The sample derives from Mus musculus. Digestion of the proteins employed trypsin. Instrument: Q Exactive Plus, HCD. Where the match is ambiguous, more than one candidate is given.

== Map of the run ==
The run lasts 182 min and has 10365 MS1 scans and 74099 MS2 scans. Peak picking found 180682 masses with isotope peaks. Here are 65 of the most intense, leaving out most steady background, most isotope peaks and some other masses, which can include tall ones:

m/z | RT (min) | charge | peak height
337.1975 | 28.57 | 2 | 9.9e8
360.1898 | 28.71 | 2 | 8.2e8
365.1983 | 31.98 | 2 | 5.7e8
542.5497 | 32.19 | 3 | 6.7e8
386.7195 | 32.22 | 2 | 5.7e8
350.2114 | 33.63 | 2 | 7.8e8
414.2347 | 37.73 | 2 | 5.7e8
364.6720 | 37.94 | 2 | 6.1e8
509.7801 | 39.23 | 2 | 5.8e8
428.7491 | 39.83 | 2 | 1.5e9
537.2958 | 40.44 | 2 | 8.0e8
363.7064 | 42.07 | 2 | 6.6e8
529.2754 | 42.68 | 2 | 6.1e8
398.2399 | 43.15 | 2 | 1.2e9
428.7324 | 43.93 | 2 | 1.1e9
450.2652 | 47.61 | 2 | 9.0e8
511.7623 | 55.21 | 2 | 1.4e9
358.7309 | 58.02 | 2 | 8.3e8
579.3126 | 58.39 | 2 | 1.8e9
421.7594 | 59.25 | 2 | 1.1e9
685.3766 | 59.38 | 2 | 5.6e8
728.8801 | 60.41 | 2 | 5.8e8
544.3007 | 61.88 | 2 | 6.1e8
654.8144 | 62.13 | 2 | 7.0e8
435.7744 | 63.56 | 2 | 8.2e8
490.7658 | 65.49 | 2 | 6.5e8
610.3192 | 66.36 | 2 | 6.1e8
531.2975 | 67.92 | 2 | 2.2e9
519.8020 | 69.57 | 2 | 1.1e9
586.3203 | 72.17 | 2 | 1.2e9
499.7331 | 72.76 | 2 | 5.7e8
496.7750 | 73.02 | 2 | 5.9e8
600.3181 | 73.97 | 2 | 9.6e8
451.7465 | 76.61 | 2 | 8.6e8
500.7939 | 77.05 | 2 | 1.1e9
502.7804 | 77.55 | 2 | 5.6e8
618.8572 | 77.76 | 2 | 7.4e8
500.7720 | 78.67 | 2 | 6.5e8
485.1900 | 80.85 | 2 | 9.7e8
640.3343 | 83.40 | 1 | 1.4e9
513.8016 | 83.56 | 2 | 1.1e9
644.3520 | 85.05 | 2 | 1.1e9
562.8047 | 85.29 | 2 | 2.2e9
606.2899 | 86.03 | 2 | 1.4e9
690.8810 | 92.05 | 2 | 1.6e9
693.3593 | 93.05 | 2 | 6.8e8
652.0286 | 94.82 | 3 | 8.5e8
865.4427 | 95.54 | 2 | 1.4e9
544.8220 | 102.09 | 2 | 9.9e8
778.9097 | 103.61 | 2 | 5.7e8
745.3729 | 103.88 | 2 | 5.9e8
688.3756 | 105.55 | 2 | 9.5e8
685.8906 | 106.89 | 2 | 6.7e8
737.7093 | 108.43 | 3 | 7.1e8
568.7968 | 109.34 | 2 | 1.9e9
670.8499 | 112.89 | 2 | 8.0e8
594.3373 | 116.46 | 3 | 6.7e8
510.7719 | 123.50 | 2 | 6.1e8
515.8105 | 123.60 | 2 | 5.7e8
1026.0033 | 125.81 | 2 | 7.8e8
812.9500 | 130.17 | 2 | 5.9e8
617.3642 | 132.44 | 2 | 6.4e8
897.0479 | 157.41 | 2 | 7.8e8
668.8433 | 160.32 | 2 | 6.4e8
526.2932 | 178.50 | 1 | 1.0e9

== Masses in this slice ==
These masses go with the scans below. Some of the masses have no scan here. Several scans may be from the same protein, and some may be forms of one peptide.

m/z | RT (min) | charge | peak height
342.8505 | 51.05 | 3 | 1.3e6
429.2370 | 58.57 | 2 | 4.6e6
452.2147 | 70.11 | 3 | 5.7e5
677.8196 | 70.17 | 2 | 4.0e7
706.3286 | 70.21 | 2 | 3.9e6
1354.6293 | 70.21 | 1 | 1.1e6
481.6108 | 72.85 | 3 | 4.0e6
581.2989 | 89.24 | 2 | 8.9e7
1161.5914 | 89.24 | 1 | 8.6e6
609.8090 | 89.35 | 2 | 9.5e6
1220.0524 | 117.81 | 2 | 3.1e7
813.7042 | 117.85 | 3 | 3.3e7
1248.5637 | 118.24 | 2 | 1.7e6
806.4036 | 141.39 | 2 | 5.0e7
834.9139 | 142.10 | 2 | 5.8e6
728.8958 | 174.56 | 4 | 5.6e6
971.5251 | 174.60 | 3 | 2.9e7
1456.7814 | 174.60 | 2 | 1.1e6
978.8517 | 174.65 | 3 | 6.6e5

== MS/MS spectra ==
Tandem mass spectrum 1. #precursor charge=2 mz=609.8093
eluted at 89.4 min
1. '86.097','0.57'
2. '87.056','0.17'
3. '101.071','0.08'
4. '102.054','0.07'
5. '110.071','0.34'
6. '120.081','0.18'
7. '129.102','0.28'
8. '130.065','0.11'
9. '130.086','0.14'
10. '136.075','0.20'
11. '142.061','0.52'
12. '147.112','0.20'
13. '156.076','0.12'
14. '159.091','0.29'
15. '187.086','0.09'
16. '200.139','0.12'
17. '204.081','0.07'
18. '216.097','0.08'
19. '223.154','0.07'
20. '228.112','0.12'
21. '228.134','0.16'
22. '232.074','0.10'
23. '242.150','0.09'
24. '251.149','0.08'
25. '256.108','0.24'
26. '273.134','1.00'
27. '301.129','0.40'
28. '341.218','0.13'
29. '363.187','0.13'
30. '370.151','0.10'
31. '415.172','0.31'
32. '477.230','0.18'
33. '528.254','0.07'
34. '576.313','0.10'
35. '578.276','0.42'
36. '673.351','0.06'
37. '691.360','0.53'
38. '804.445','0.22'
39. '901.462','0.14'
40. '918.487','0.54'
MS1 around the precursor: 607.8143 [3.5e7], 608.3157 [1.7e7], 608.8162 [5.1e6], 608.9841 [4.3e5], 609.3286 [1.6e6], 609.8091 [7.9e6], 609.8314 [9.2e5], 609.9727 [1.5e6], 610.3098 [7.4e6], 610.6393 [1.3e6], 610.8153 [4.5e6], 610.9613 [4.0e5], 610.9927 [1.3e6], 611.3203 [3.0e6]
Best hit: [Carbamidomethyl]-GWNILTNSEK
Confidence: 65%
Other contenders: nothing close
What each peak is: 86.097 imm L/I, 87.056 a1, 102.054 imm E, 129.102 y1-18, 130.086 y1-17, 147.112 y1, 159.091 imm W, 200.139 int(NI-28), 216.097 int(TN), 228.134 int(NI), 273.134 a2, 301.129 b2, 341.218 int(NIL), 363.187 y3, 415.172 b3, 477.230 y4, 528.254 b4, 578.276 y5, 673.351 y6-18, 691.360 y6, 804.445 y7, 901.462 y8-17, 918.487 y8

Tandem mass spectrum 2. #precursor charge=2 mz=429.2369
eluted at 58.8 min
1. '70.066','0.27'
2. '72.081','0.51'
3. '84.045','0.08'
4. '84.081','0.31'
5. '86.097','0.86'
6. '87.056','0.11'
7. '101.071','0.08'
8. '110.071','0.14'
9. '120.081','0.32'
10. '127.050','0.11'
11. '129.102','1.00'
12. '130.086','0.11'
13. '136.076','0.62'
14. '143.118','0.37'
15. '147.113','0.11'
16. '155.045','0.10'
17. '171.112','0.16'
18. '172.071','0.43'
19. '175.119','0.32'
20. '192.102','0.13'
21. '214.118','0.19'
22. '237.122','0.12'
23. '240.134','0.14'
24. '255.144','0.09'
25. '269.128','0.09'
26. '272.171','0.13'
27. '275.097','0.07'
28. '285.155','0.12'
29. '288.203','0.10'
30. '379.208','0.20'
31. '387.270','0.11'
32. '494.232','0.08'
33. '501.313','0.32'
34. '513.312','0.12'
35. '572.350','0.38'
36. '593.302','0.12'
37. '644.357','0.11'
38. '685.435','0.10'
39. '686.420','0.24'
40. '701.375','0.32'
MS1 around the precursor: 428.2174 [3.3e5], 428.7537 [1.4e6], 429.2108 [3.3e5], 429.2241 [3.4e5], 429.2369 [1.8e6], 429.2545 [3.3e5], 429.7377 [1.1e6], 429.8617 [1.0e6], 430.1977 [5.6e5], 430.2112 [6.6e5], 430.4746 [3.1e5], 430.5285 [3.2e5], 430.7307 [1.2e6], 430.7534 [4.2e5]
Best hit: [Carbamidomethyl]-VGMQIPR
Confidence: 85%
Other contenders: nothing close
What each peak is: 70.066 imm P, 72.081 imm V, 84.045 imm Q-17, 86.097 imm L/I, 101.071 imm Q, 129.102 a1, 175.119 y1, 214.118 b2, 255.144 y2-17, 272.171 y2, 513.312 y4, 644.357 y5, 701.375 y6

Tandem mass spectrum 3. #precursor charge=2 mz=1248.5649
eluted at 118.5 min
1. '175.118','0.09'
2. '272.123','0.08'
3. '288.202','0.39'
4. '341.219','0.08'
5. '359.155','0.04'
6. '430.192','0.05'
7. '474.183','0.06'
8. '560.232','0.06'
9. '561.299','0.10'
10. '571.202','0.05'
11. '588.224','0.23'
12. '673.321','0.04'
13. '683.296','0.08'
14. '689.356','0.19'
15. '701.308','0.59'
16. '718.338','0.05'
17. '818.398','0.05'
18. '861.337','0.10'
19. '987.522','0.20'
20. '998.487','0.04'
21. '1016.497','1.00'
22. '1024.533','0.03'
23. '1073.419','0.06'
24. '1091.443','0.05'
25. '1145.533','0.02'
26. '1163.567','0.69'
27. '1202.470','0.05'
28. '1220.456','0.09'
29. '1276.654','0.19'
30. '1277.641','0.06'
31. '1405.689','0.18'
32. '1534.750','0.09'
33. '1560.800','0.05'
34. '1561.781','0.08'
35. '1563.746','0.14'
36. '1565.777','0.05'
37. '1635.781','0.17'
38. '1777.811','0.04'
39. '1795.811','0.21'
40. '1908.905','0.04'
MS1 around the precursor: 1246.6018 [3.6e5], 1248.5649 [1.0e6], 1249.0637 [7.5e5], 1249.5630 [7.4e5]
Best hit: [Carbamidomethyl]-VDSDNLC[Carbamidomethyl]TEEIFPTEGAGTDLR
Confidence: 70%
Other contenders: nothing close
What each peak is: 175.118 y1, 272.123 b2, 288.202 y2, 359.155 b3, 430.192 int(SDNL), 474.183 b4, 560.232 a5, 561.299 y5, 571.202 b5-17, 588.224 b5, 683.296 b6-18, 689.356 y7, 701.308 b6, 818.398 y8, 861.337 b7, 998.487 y10-18, 1016.497 y10, 1073.419 b9-18, 1163.567 y11, 1202.470 b10-18, 1276.654 y12, 1405.689 y13, 1635.781 y15, 1777.811 y16-18, 1795.811 y16, 1908.905 y17

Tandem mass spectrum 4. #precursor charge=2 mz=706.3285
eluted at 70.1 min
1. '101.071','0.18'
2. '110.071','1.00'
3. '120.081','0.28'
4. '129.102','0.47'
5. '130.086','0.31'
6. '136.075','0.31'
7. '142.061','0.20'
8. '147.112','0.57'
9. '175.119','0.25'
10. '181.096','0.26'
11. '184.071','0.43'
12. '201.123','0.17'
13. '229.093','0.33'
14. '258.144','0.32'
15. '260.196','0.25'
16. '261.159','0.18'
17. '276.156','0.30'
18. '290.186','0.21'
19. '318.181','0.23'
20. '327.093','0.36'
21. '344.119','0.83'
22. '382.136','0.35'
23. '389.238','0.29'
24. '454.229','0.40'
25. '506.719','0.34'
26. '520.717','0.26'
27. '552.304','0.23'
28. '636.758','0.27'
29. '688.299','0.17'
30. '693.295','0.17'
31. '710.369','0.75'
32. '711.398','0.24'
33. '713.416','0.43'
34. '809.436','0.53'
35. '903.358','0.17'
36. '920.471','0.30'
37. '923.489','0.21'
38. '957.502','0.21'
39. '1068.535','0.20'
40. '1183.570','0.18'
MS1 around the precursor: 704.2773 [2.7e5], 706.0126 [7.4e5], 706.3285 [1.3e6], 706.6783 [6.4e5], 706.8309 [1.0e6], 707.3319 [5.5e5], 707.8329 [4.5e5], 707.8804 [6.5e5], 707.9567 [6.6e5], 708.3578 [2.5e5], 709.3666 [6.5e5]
Best hit: [Carbamidomethyl]-GNDMQVGTYIEK
Confidence: 65%
Other contenders: nothing close
What each peak is: 101.071 imm Q, 129.102 y1-18, 130.086 y1-17, 136.075 imm Y, 147.112 y1, 229.093 b2, 258.144 y2-18, 276.156 y2, 327.093 b3-17, 344.119 b3, 389.238 y3, 552.304 y4, 710.369 y6, 809.436 y7, 920.471 y8-17, 1068.535 y9, 1183.570 y10

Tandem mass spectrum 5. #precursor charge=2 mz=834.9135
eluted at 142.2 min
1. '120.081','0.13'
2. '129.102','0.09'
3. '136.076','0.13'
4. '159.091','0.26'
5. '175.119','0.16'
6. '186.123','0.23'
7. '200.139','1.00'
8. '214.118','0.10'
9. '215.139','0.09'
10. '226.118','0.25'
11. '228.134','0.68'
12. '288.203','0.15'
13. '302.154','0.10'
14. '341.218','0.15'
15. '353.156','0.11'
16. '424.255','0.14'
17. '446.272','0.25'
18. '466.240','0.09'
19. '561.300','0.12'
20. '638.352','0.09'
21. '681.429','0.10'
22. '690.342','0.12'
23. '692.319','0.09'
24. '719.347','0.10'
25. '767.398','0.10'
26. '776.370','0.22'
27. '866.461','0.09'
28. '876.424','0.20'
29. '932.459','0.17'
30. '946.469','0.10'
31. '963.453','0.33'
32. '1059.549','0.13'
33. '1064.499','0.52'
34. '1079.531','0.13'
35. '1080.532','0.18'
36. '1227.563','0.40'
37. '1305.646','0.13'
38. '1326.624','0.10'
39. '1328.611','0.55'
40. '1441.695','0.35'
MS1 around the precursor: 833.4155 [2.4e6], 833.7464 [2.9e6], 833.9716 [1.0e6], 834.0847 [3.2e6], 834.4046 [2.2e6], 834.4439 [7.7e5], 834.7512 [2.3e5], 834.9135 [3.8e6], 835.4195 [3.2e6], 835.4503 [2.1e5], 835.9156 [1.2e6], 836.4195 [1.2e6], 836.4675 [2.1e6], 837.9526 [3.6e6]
Best hit: [Carbamidomethyl]-GLLTYTSWEDALSR
Confidence: 70%
Other contenders: nothing close
What each peak is: 136.076 imm Y, 159.091 imm W, 175.119 y1, 200.139 a2, 215.139 int(LT), 228.134 b2, 341.218 b3, 424.255 b4-18, 446.272 y4, 561.300 y5, 690.342 y6, 876.424 y7, 963.453 y8, 1064.499 y9, 1227.563 y10, 1328.611 y11, 1441.695 y12

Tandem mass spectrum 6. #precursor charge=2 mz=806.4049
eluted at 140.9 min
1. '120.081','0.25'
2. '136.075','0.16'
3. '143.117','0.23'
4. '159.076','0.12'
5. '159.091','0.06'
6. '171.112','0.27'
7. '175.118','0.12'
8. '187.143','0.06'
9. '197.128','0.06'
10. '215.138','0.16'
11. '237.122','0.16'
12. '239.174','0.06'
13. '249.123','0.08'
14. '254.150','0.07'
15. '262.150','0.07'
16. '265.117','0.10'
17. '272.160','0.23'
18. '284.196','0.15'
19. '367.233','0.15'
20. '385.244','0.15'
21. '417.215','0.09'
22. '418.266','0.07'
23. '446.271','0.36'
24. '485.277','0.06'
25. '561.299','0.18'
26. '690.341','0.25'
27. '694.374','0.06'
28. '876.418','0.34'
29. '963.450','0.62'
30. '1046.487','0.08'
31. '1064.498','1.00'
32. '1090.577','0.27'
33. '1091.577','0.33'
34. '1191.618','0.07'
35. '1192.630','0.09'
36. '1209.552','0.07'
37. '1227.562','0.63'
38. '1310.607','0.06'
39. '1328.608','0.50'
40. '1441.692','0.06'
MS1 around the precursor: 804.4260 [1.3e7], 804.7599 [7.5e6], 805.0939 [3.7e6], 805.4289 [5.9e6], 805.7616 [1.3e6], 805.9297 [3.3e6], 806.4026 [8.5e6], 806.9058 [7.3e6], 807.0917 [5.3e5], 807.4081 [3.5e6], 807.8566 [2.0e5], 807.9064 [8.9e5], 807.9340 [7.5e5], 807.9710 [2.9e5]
Best hit: GLLTYTSWEDALSR
Confidence: 99%
Other contenders: nothing close
What each peak is: 136.075 imm Y, 143.117 a2, 159.091 imm W, 171.112 b2, 175.118 y1, 187.143 int(LT-28), 197.128 int(LT-18), 215.138 int(LT), 237.122 int(TY-28), 262.150 y2, 265.117 int(TY), 284.196 b3, 367.233 b4-18, 385.244 b4, 446.271 y4, 561.299 y5, 690.341 y6, 876.418 y7, 963.450 y8, 1046.487 y9-18, 1064.498 y9, 1209.552 y10-18, 1227.562 y10, 1310.607 y11-18, 1328.608 y11, 1441.692 y12
Further peaks fit a co-eluting peptide: TGLFTPDLAFEATVK (2+, m/z 805.43): 159.076 b2, 272.160 b3, 418.266 y4, 694.374 y6, 1090.577 y10, 1191.618 y11

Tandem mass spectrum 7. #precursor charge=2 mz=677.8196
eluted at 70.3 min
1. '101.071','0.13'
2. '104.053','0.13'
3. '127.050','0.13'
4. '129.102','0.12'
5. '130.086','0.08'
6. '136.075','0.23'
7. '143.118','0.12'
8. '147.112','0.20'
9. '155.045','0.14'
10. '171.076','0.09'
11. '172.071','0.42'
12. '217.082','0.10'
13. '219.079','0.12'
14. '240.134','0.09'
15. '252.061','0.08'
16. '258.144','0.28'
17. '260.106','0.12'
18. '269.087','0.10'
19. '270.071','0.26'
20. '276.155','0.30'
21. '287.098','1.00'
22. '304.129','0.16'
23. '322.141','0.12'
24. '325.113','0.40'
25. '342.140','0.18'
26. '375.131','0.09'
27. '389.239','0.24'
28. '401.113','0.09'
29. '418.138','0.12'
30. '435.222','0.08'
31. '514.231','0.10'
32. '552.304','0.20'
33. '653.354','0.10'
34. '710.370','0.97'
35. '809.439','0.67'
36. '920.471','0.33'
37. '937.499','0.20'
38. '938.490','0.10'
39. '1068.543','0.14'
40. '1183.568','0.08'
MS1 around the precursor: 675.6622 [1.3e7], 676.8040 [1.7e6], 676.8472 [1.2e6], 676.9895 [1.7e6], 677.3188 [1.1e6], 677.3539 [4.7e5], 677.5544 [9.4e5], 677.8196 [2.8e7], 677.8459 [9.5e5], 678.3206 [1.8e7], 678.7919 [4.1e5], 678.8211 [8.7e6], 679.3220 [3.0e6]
Best hit: GNDMQVGTYIEK
Confidence: 99%
Other contenders: nothing close
What each peak is: 101.071 imm Q, 104.053 imm M, 129.102 y1-18, 130.086 y1-17, 136.075 imm Y, 147.112 y1, 155.045 b2-17, 172.071 b2, 258.144 y2-18, 260.106 int(MQ), 269.087 b3-18, 270.071 b3-17, 276.155 y2, 287.098 b3, 304.129 int(GTY-18), 322.141 int(GTY), 375.131 int(DMQ), 389.239 y3, 401.113 b4-17, 418.138 b4, 435.222 int(GTYI), 552.304 y4, 653.354 y5, 710.370 y6, 809.439 y7, 920.471 y8-17, 937.499 y8, 1068.543 y9, 1183.568 y10

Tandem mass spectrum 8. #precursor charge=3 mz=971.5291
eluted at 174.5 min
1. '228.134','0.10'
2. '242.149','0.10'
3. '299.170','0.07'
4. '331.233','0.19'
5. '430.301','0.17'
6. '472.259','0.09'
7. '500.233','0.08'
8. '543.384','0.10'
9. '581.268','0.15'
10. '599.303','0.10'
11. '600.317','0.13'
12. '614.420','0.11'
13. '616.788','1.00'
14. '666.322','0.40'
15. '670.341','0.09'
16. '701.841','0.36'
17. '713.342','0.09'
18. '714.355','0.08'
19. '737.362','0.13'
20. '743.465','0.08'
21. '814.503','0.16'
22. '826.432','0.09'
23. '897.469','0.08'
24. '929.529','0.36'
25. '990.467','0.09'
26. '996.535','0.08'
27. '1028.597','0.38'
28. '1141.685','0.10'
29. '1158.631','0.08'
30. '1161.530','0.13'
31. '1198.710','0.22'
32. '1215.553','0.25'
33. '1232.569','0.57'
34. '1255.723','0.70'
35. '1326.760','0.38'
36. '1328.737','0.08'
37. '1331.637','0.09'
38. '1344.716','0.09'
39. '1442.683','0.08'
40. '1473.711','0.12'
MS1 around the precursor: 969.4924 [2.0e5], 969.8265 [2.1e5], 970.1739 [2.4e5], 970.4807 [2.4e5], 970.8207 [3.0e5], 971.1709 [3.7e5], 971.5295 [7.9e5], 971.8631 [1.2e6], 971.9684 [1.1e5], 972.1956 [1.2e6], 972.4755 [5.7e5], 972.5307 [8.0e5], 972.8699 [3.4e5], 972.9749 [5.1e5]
Best hit: VAGMLQNFEGNAVAAIAGGLVDAEALVALK
Confidence: 90%
Other contenders: nothing close
What each peak is: 228.134 b3, 242.149 int(LQ), 299.170 int(IAGG), 331.233 y3, 430.301 y4, 472.259 b5, 543.384 y5, 600.317 b6, 614.420 y6, 714.355 b7, 743.465 y7, 814.503 y8, 929.529 y9, 990.467 b9, 1028.597 y10, 1141.685 y11, 1161.530 b11, 1198.710 y12, 1215.553 b12-17, 1232.569 b12, 1255.723 y13, 1326.760 y14, 1331.637 b13, 1473.711 b15

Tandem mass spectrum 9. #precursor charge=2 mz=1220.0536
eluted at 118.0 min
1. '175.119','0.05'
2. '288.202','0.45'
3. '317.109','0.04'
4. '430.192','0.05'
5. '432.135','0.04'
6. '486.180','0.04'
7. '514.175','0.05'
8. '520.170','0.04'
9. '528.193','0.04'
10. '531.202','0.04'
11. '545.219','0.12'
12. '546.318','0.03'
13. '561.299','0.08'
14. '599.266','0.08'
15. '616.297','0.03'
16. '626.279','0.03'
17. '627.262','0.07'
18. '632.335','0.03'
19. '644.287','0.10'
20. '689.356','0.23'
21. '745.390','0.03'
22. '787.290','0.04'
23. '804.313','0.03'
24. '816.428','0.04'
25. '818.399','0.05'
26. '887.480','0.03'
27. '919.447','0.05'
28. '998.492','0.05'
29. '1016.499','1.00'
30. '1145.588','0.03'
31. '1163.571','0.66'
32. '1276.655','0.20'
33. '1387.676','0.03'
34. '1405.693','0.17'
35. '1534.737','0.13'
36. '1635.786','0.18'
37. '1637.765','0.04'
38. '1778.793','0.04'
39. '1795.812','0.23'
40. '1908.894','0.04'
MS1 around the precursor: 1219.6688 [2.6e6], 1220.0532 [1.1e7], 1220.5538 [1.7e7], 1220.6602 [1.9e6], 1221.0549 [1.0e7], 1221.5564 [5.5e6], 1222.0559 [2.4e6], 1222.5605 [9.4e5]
Best hit: VDSDNLC[Carbamidomethyl]TEEIFPTEGAGTDLR
Confidence: 99%
Other contenders: nothing close
What each peak is: 175.119 y1, 288.202 y2, 317.109 int(SDN), 430.192 int(SDNL), 432.135 int(DSDN), 514.175 b5-17, 520.170 int(C[Carbamidomethyl]TEE), 531.202 b5, 561.299 y5, 616.297 a6, 626.279 b6-18, 627.262 b6-17, 632.335 y6, 644.287 b6, 689.356 y7, 787.290 b7-17, 804.313 b7, 818.399 y8, 919.447 y9, 998.492 y10-18, 1016.499 y10, 1163.571 y11, 1276.655 y12, 1387.676 y13-18, 1405.693 y13, 1534.737 y14, 1635.786 y15, 1778.793 y16-17, 1795.812 y16, 1908.894 y17

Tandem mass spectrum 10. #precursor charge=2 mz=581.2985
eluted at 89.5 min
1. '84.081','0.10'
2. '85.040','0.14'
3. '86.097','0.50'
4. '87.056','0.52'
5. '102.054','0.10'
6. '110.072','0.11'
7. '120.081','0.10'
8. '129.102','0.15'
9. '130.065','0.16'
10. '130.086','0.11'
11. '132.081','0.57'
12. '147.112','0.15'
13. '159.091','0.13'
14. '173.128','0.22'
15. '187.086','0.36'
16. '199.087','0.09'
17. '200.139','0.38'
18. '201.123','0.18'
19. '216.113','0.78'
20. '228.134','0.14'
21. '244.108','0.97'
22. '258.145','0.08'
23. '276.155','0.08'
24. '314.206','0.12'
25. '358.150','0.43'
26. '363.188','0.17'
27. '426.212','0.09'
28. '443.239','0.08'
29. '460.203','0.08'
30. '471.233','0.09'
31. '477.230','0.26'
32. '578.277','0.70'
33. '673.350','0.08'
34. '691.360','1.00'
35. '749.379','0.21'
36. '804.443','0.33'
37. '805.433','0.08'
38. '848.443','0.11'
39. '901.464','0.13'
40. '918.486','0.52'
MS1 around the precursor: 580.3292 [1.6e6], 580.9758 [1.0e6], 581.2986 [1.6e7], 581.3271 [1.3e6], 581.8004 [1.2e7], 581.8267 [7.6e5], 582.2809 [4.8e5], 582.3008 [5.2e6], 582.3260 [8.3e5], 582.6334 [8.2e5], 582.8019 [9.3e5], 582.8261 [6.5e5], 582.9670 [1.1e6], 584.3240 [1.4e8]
Best hit: GWNILTNSEK
Confidence: 99%
Other contenders: nothing close
What each peak is: 84.081 imm K-17, 86.097 imm L/I, 87.056 imm N, 102.054 imm E, 129.102 y1-18, 130.086 y1-17, 147.112 y1, 159.091 imm W, 200.139 int(NI-28), 216.113 a2, 228.134 int(NI), 244.108 b2, 258.145 y2-18, 276.155 y2, 358.150 b3, 363.188 y3, 443.239 a4, 460.203 y4-17, 471.233 b4, 477.230 y4, 578.277 y5, 673.350 y6-18, 691.360 y6, 804.443 y7, 901.464 y8-17, 918.486 y8

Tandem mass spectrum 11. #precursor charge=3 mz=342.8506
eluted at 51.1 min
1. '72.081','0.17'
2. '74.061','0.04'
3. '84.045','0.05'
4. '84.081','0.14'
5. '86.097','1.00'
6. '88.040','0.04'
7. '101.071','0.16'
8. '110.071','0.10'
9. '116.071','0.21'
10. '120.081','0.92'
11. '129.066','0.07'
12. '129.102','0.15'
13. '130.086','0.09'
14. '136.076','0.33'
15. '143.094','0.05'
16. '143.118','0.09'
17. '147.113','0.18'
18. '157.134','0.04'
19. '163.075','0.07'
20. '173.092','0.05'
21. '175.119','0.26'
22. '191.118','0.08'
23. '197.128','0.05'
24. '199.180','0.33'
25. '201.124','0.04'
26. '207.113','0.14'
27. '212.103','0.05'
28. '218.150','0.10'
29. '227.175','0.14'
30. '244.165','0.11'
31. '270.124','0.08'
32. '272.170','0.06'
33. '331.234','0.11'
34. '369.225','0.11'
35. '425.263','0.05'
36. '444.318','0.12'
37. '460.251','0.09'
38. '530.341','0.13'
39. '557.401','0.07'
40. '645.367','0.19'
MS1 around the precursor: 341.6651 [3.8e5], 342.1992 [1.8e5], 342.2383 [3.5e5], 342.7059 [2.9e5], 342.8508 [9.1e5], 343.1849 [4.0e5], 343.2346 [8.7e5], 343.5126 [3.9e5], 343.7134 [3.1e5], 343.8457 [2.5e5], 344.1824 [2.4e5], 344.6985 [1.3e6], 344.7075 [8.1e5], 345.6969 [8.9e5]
Best hit: FAYDGLK[Carbamidomethyl]R
Confidence: 35%
Other contenders: FSPTDFLAK as its M+1 isotope (confidence 5%)
The evidence is split between these peptides.
What each peak is for the leading candidate: 86.097 imm L/I, 88.040 imm D, 120.081 imm F, 136.076 imm Y, 175.119 y1, 191.118 a2, 530.341 y4, 645.367 y5

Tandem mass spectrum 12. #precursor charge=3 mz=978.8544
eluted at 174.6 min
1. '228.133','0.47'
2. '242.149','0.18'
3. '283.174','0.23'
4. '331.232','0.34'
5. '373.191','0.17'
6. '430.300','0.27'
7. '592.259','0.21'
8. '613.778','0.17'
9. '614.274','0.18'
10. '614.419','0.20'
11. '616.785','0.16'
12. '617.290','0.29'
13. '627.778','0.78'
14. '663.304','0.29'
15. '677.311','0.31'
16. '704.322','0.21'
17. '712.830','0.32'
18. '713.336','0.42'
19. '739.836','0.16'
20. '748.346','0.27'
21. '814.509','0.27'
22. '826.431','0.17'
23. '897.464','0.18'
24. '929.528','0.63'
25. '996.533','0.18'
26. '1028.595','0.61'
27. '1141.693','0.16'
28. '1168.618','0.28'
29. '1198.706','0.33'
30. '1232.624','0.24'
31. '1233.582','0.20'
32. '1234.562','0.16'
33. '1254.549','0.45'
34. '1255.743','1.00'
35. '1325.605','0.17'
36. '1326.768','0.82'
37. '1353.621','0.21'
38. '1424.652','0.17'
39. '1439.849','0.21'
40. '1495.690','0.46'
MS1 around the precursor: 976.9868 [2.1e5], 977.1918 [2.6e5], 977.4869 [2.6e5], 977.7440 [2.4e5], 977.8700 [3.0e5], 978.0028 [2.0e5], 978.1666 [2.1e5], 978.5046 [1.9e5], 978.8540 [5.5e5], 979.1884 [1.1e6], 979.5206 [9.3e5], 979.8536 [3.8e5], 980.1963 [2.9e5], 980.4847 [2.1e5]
Compared with scan 8, the neutral mass is about 21.98 Da heavier. Shared peaks include scan 8's y6, y8, y9, y10, y11, y12, y13 and y14. Moved by the same mass: that scan's b12 to 1254.549, b13 to 1353.621, b15 to 1495.690.
Best hit: VAGMLQNFEGNAVAAIAGGLVDAEALVALK and a sodium ion in place of a proton (+21.982 Da), position not fixed by the fragments
Confidence: 90%
Other contenders: nothing close
What each peak is: 228.133 b3, 242.149 int(LQ), 331.232 y3, 373.191 int(MLQ), 430.300 y4, 614.419 y6, 814.509 y8, 929.528 y9, 1028.595 y10, 1141.693 y11, 1198.706 y12, 1254.549 b12, 1255.743 y13, 1326.768 y14, 1353.621 b13, 1424.652 b14, 1439.849 y15, 1495.690 b15

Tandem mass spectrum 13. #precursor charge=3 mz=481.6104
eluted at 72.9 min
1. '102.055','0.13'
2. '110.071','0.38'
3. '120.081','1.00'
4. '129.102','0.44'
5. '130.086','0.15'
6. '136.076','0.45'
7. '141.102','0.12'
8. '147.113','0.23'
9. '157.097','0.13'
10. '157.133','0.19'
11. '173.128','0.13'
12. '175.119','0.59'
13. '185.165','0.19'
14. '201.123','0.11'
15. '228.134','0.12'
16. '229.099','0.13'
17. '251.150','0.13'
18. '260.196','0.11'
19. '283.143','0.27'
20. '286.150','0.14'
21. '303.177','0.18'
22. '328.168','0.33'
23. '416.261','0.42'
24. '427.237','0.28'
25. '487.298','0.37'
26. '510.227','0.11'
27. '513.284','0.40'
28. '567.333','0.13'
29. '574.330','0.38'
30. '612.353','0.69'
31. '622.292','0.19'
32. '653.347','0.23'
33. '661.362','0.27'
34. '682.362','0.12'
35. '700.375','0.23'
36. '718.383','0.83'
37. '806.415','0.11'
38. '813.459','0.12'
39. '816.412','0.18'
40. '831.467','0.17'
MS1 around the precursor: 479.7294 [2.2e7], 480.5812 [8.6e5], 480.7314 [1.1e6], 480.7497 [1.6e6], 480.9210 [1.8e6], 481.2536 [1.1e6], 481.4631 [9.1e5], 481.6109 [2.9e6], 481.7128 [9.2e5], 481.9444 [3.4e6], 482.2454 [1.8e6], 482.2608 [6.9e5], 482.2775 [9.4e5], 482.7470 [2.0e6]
Best hit: [Carbamidomethyl]-KPMVVLGSSALQR
Confidence: 30%
Other contenders: KPM[Carbamidomethyl]VVLGSSALQR (confidence 15%); K[Carbamidomethyl]PMVVLGSSALQR (confidence 5%)
The fragments leave the site open.
What each peak is for the leading candidate: 175.119 y1, 229.099 int(PM), 286.150 y2-17, 303.177 y2, 328.168 int(PMV), 416.261 y3, 427.237 int(PMVV), 487.298 y4, 513.284 b4, 574.330 y5, 612.353 b5, 661.362 y6, 700.375 y7-18, 718.383 y7, 813.459 y8-18, 831.467 y8

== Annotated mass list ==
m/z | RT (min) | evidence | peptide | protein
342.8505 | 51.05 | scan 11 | FAYDGLK[Carbamidomethyl]R (only a guess) | Ndufs1, if the peptide is right
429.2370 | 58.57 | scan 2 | [Carbamidomethyl]-VGMQIPR | Ndufs1
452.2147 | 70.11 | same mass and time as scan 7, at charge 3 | GNDMQVGTYIEK | Ndufs1
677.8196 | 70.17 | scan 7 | GNDMQVGTYIEK | Ndufs1
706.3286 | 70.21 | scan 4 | [Carbamidomethyl]-GNDMQVGTYIEK (uncertain) | Ndufs1, if the peptide is right
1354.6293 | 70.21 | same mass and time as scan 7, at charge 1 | GNDMQVGTYIEK | Ndufs1
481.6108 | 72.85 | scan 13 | [Carbamidomethyl]-KPMVVLGSSALQR (only a guess) | Ndufs1, if the peptide is right
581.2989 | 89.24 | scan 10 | GWNILTNSEK | Ndufs1
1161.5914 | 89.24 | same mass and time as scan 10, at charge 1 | GWNILTNSEK | Ndufs1
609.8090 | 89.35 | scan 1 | [Carbamidomethyl]-GWNILTNSEK (uncertain) | Ndufs1, if the peptide is right
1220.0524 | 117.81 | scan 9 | VDSDNLC[Carbamidomethyl]TEEIFPTEGAGTDLR | Ndufs1
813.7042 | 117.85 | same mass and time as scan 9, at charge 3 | VDSDNLC[Carbamidomethyl]TEEIFPTEGAGTDLR | Ndufs1
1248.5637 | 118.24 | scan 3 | [Carbamidomethyl]-VDSDNLC[Carbamidomethyl]TEEIFPTEGAGTDLR (uncertain) | Ndufs1, if the peptide is right
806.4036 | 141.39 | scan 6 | GLLTYTSWEDALSR | Ndufs1
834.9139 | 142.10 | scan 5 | [Carbamidomethyl]-GLLTYTSWEDALSR (uncertain) | Ndufs1, if the peptide is right
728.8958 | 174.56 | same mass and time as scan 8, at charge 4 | VAGMLQNFEGNAVAAIAGGLVDAEALVALK | Ndufs1
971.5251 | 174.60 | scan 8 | VAGMLQNFEGNAVAAIAGGLVDAEALVALK | Ndufs1
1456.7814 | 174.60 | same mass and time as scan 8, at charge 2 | VAGMLQNFEGNAVAAIAGGLVDAEALVALK | Ndufs1
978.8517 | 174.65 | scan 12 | VAGMLQNFEGNAVAAIAGGLVDAEALVALK and a sodium ion in place of a proton (+21.982 Da), position not fixed by the fragments | Ndufs1

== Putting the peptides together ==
- Scans 2, 6, 7, 8, 9, 10 and 12: 6 peptides of NADH-ubiquinone oxidoreductase 75 kDa subunit, mitochondrial (Ndufs1, Q91VD9). These scans cover residues 56-62, 99-108, 201-212, 312-355 and 361-382 of its 727 residues. Scans 1, 3, 4, 5, 11 and 13 may belong here too.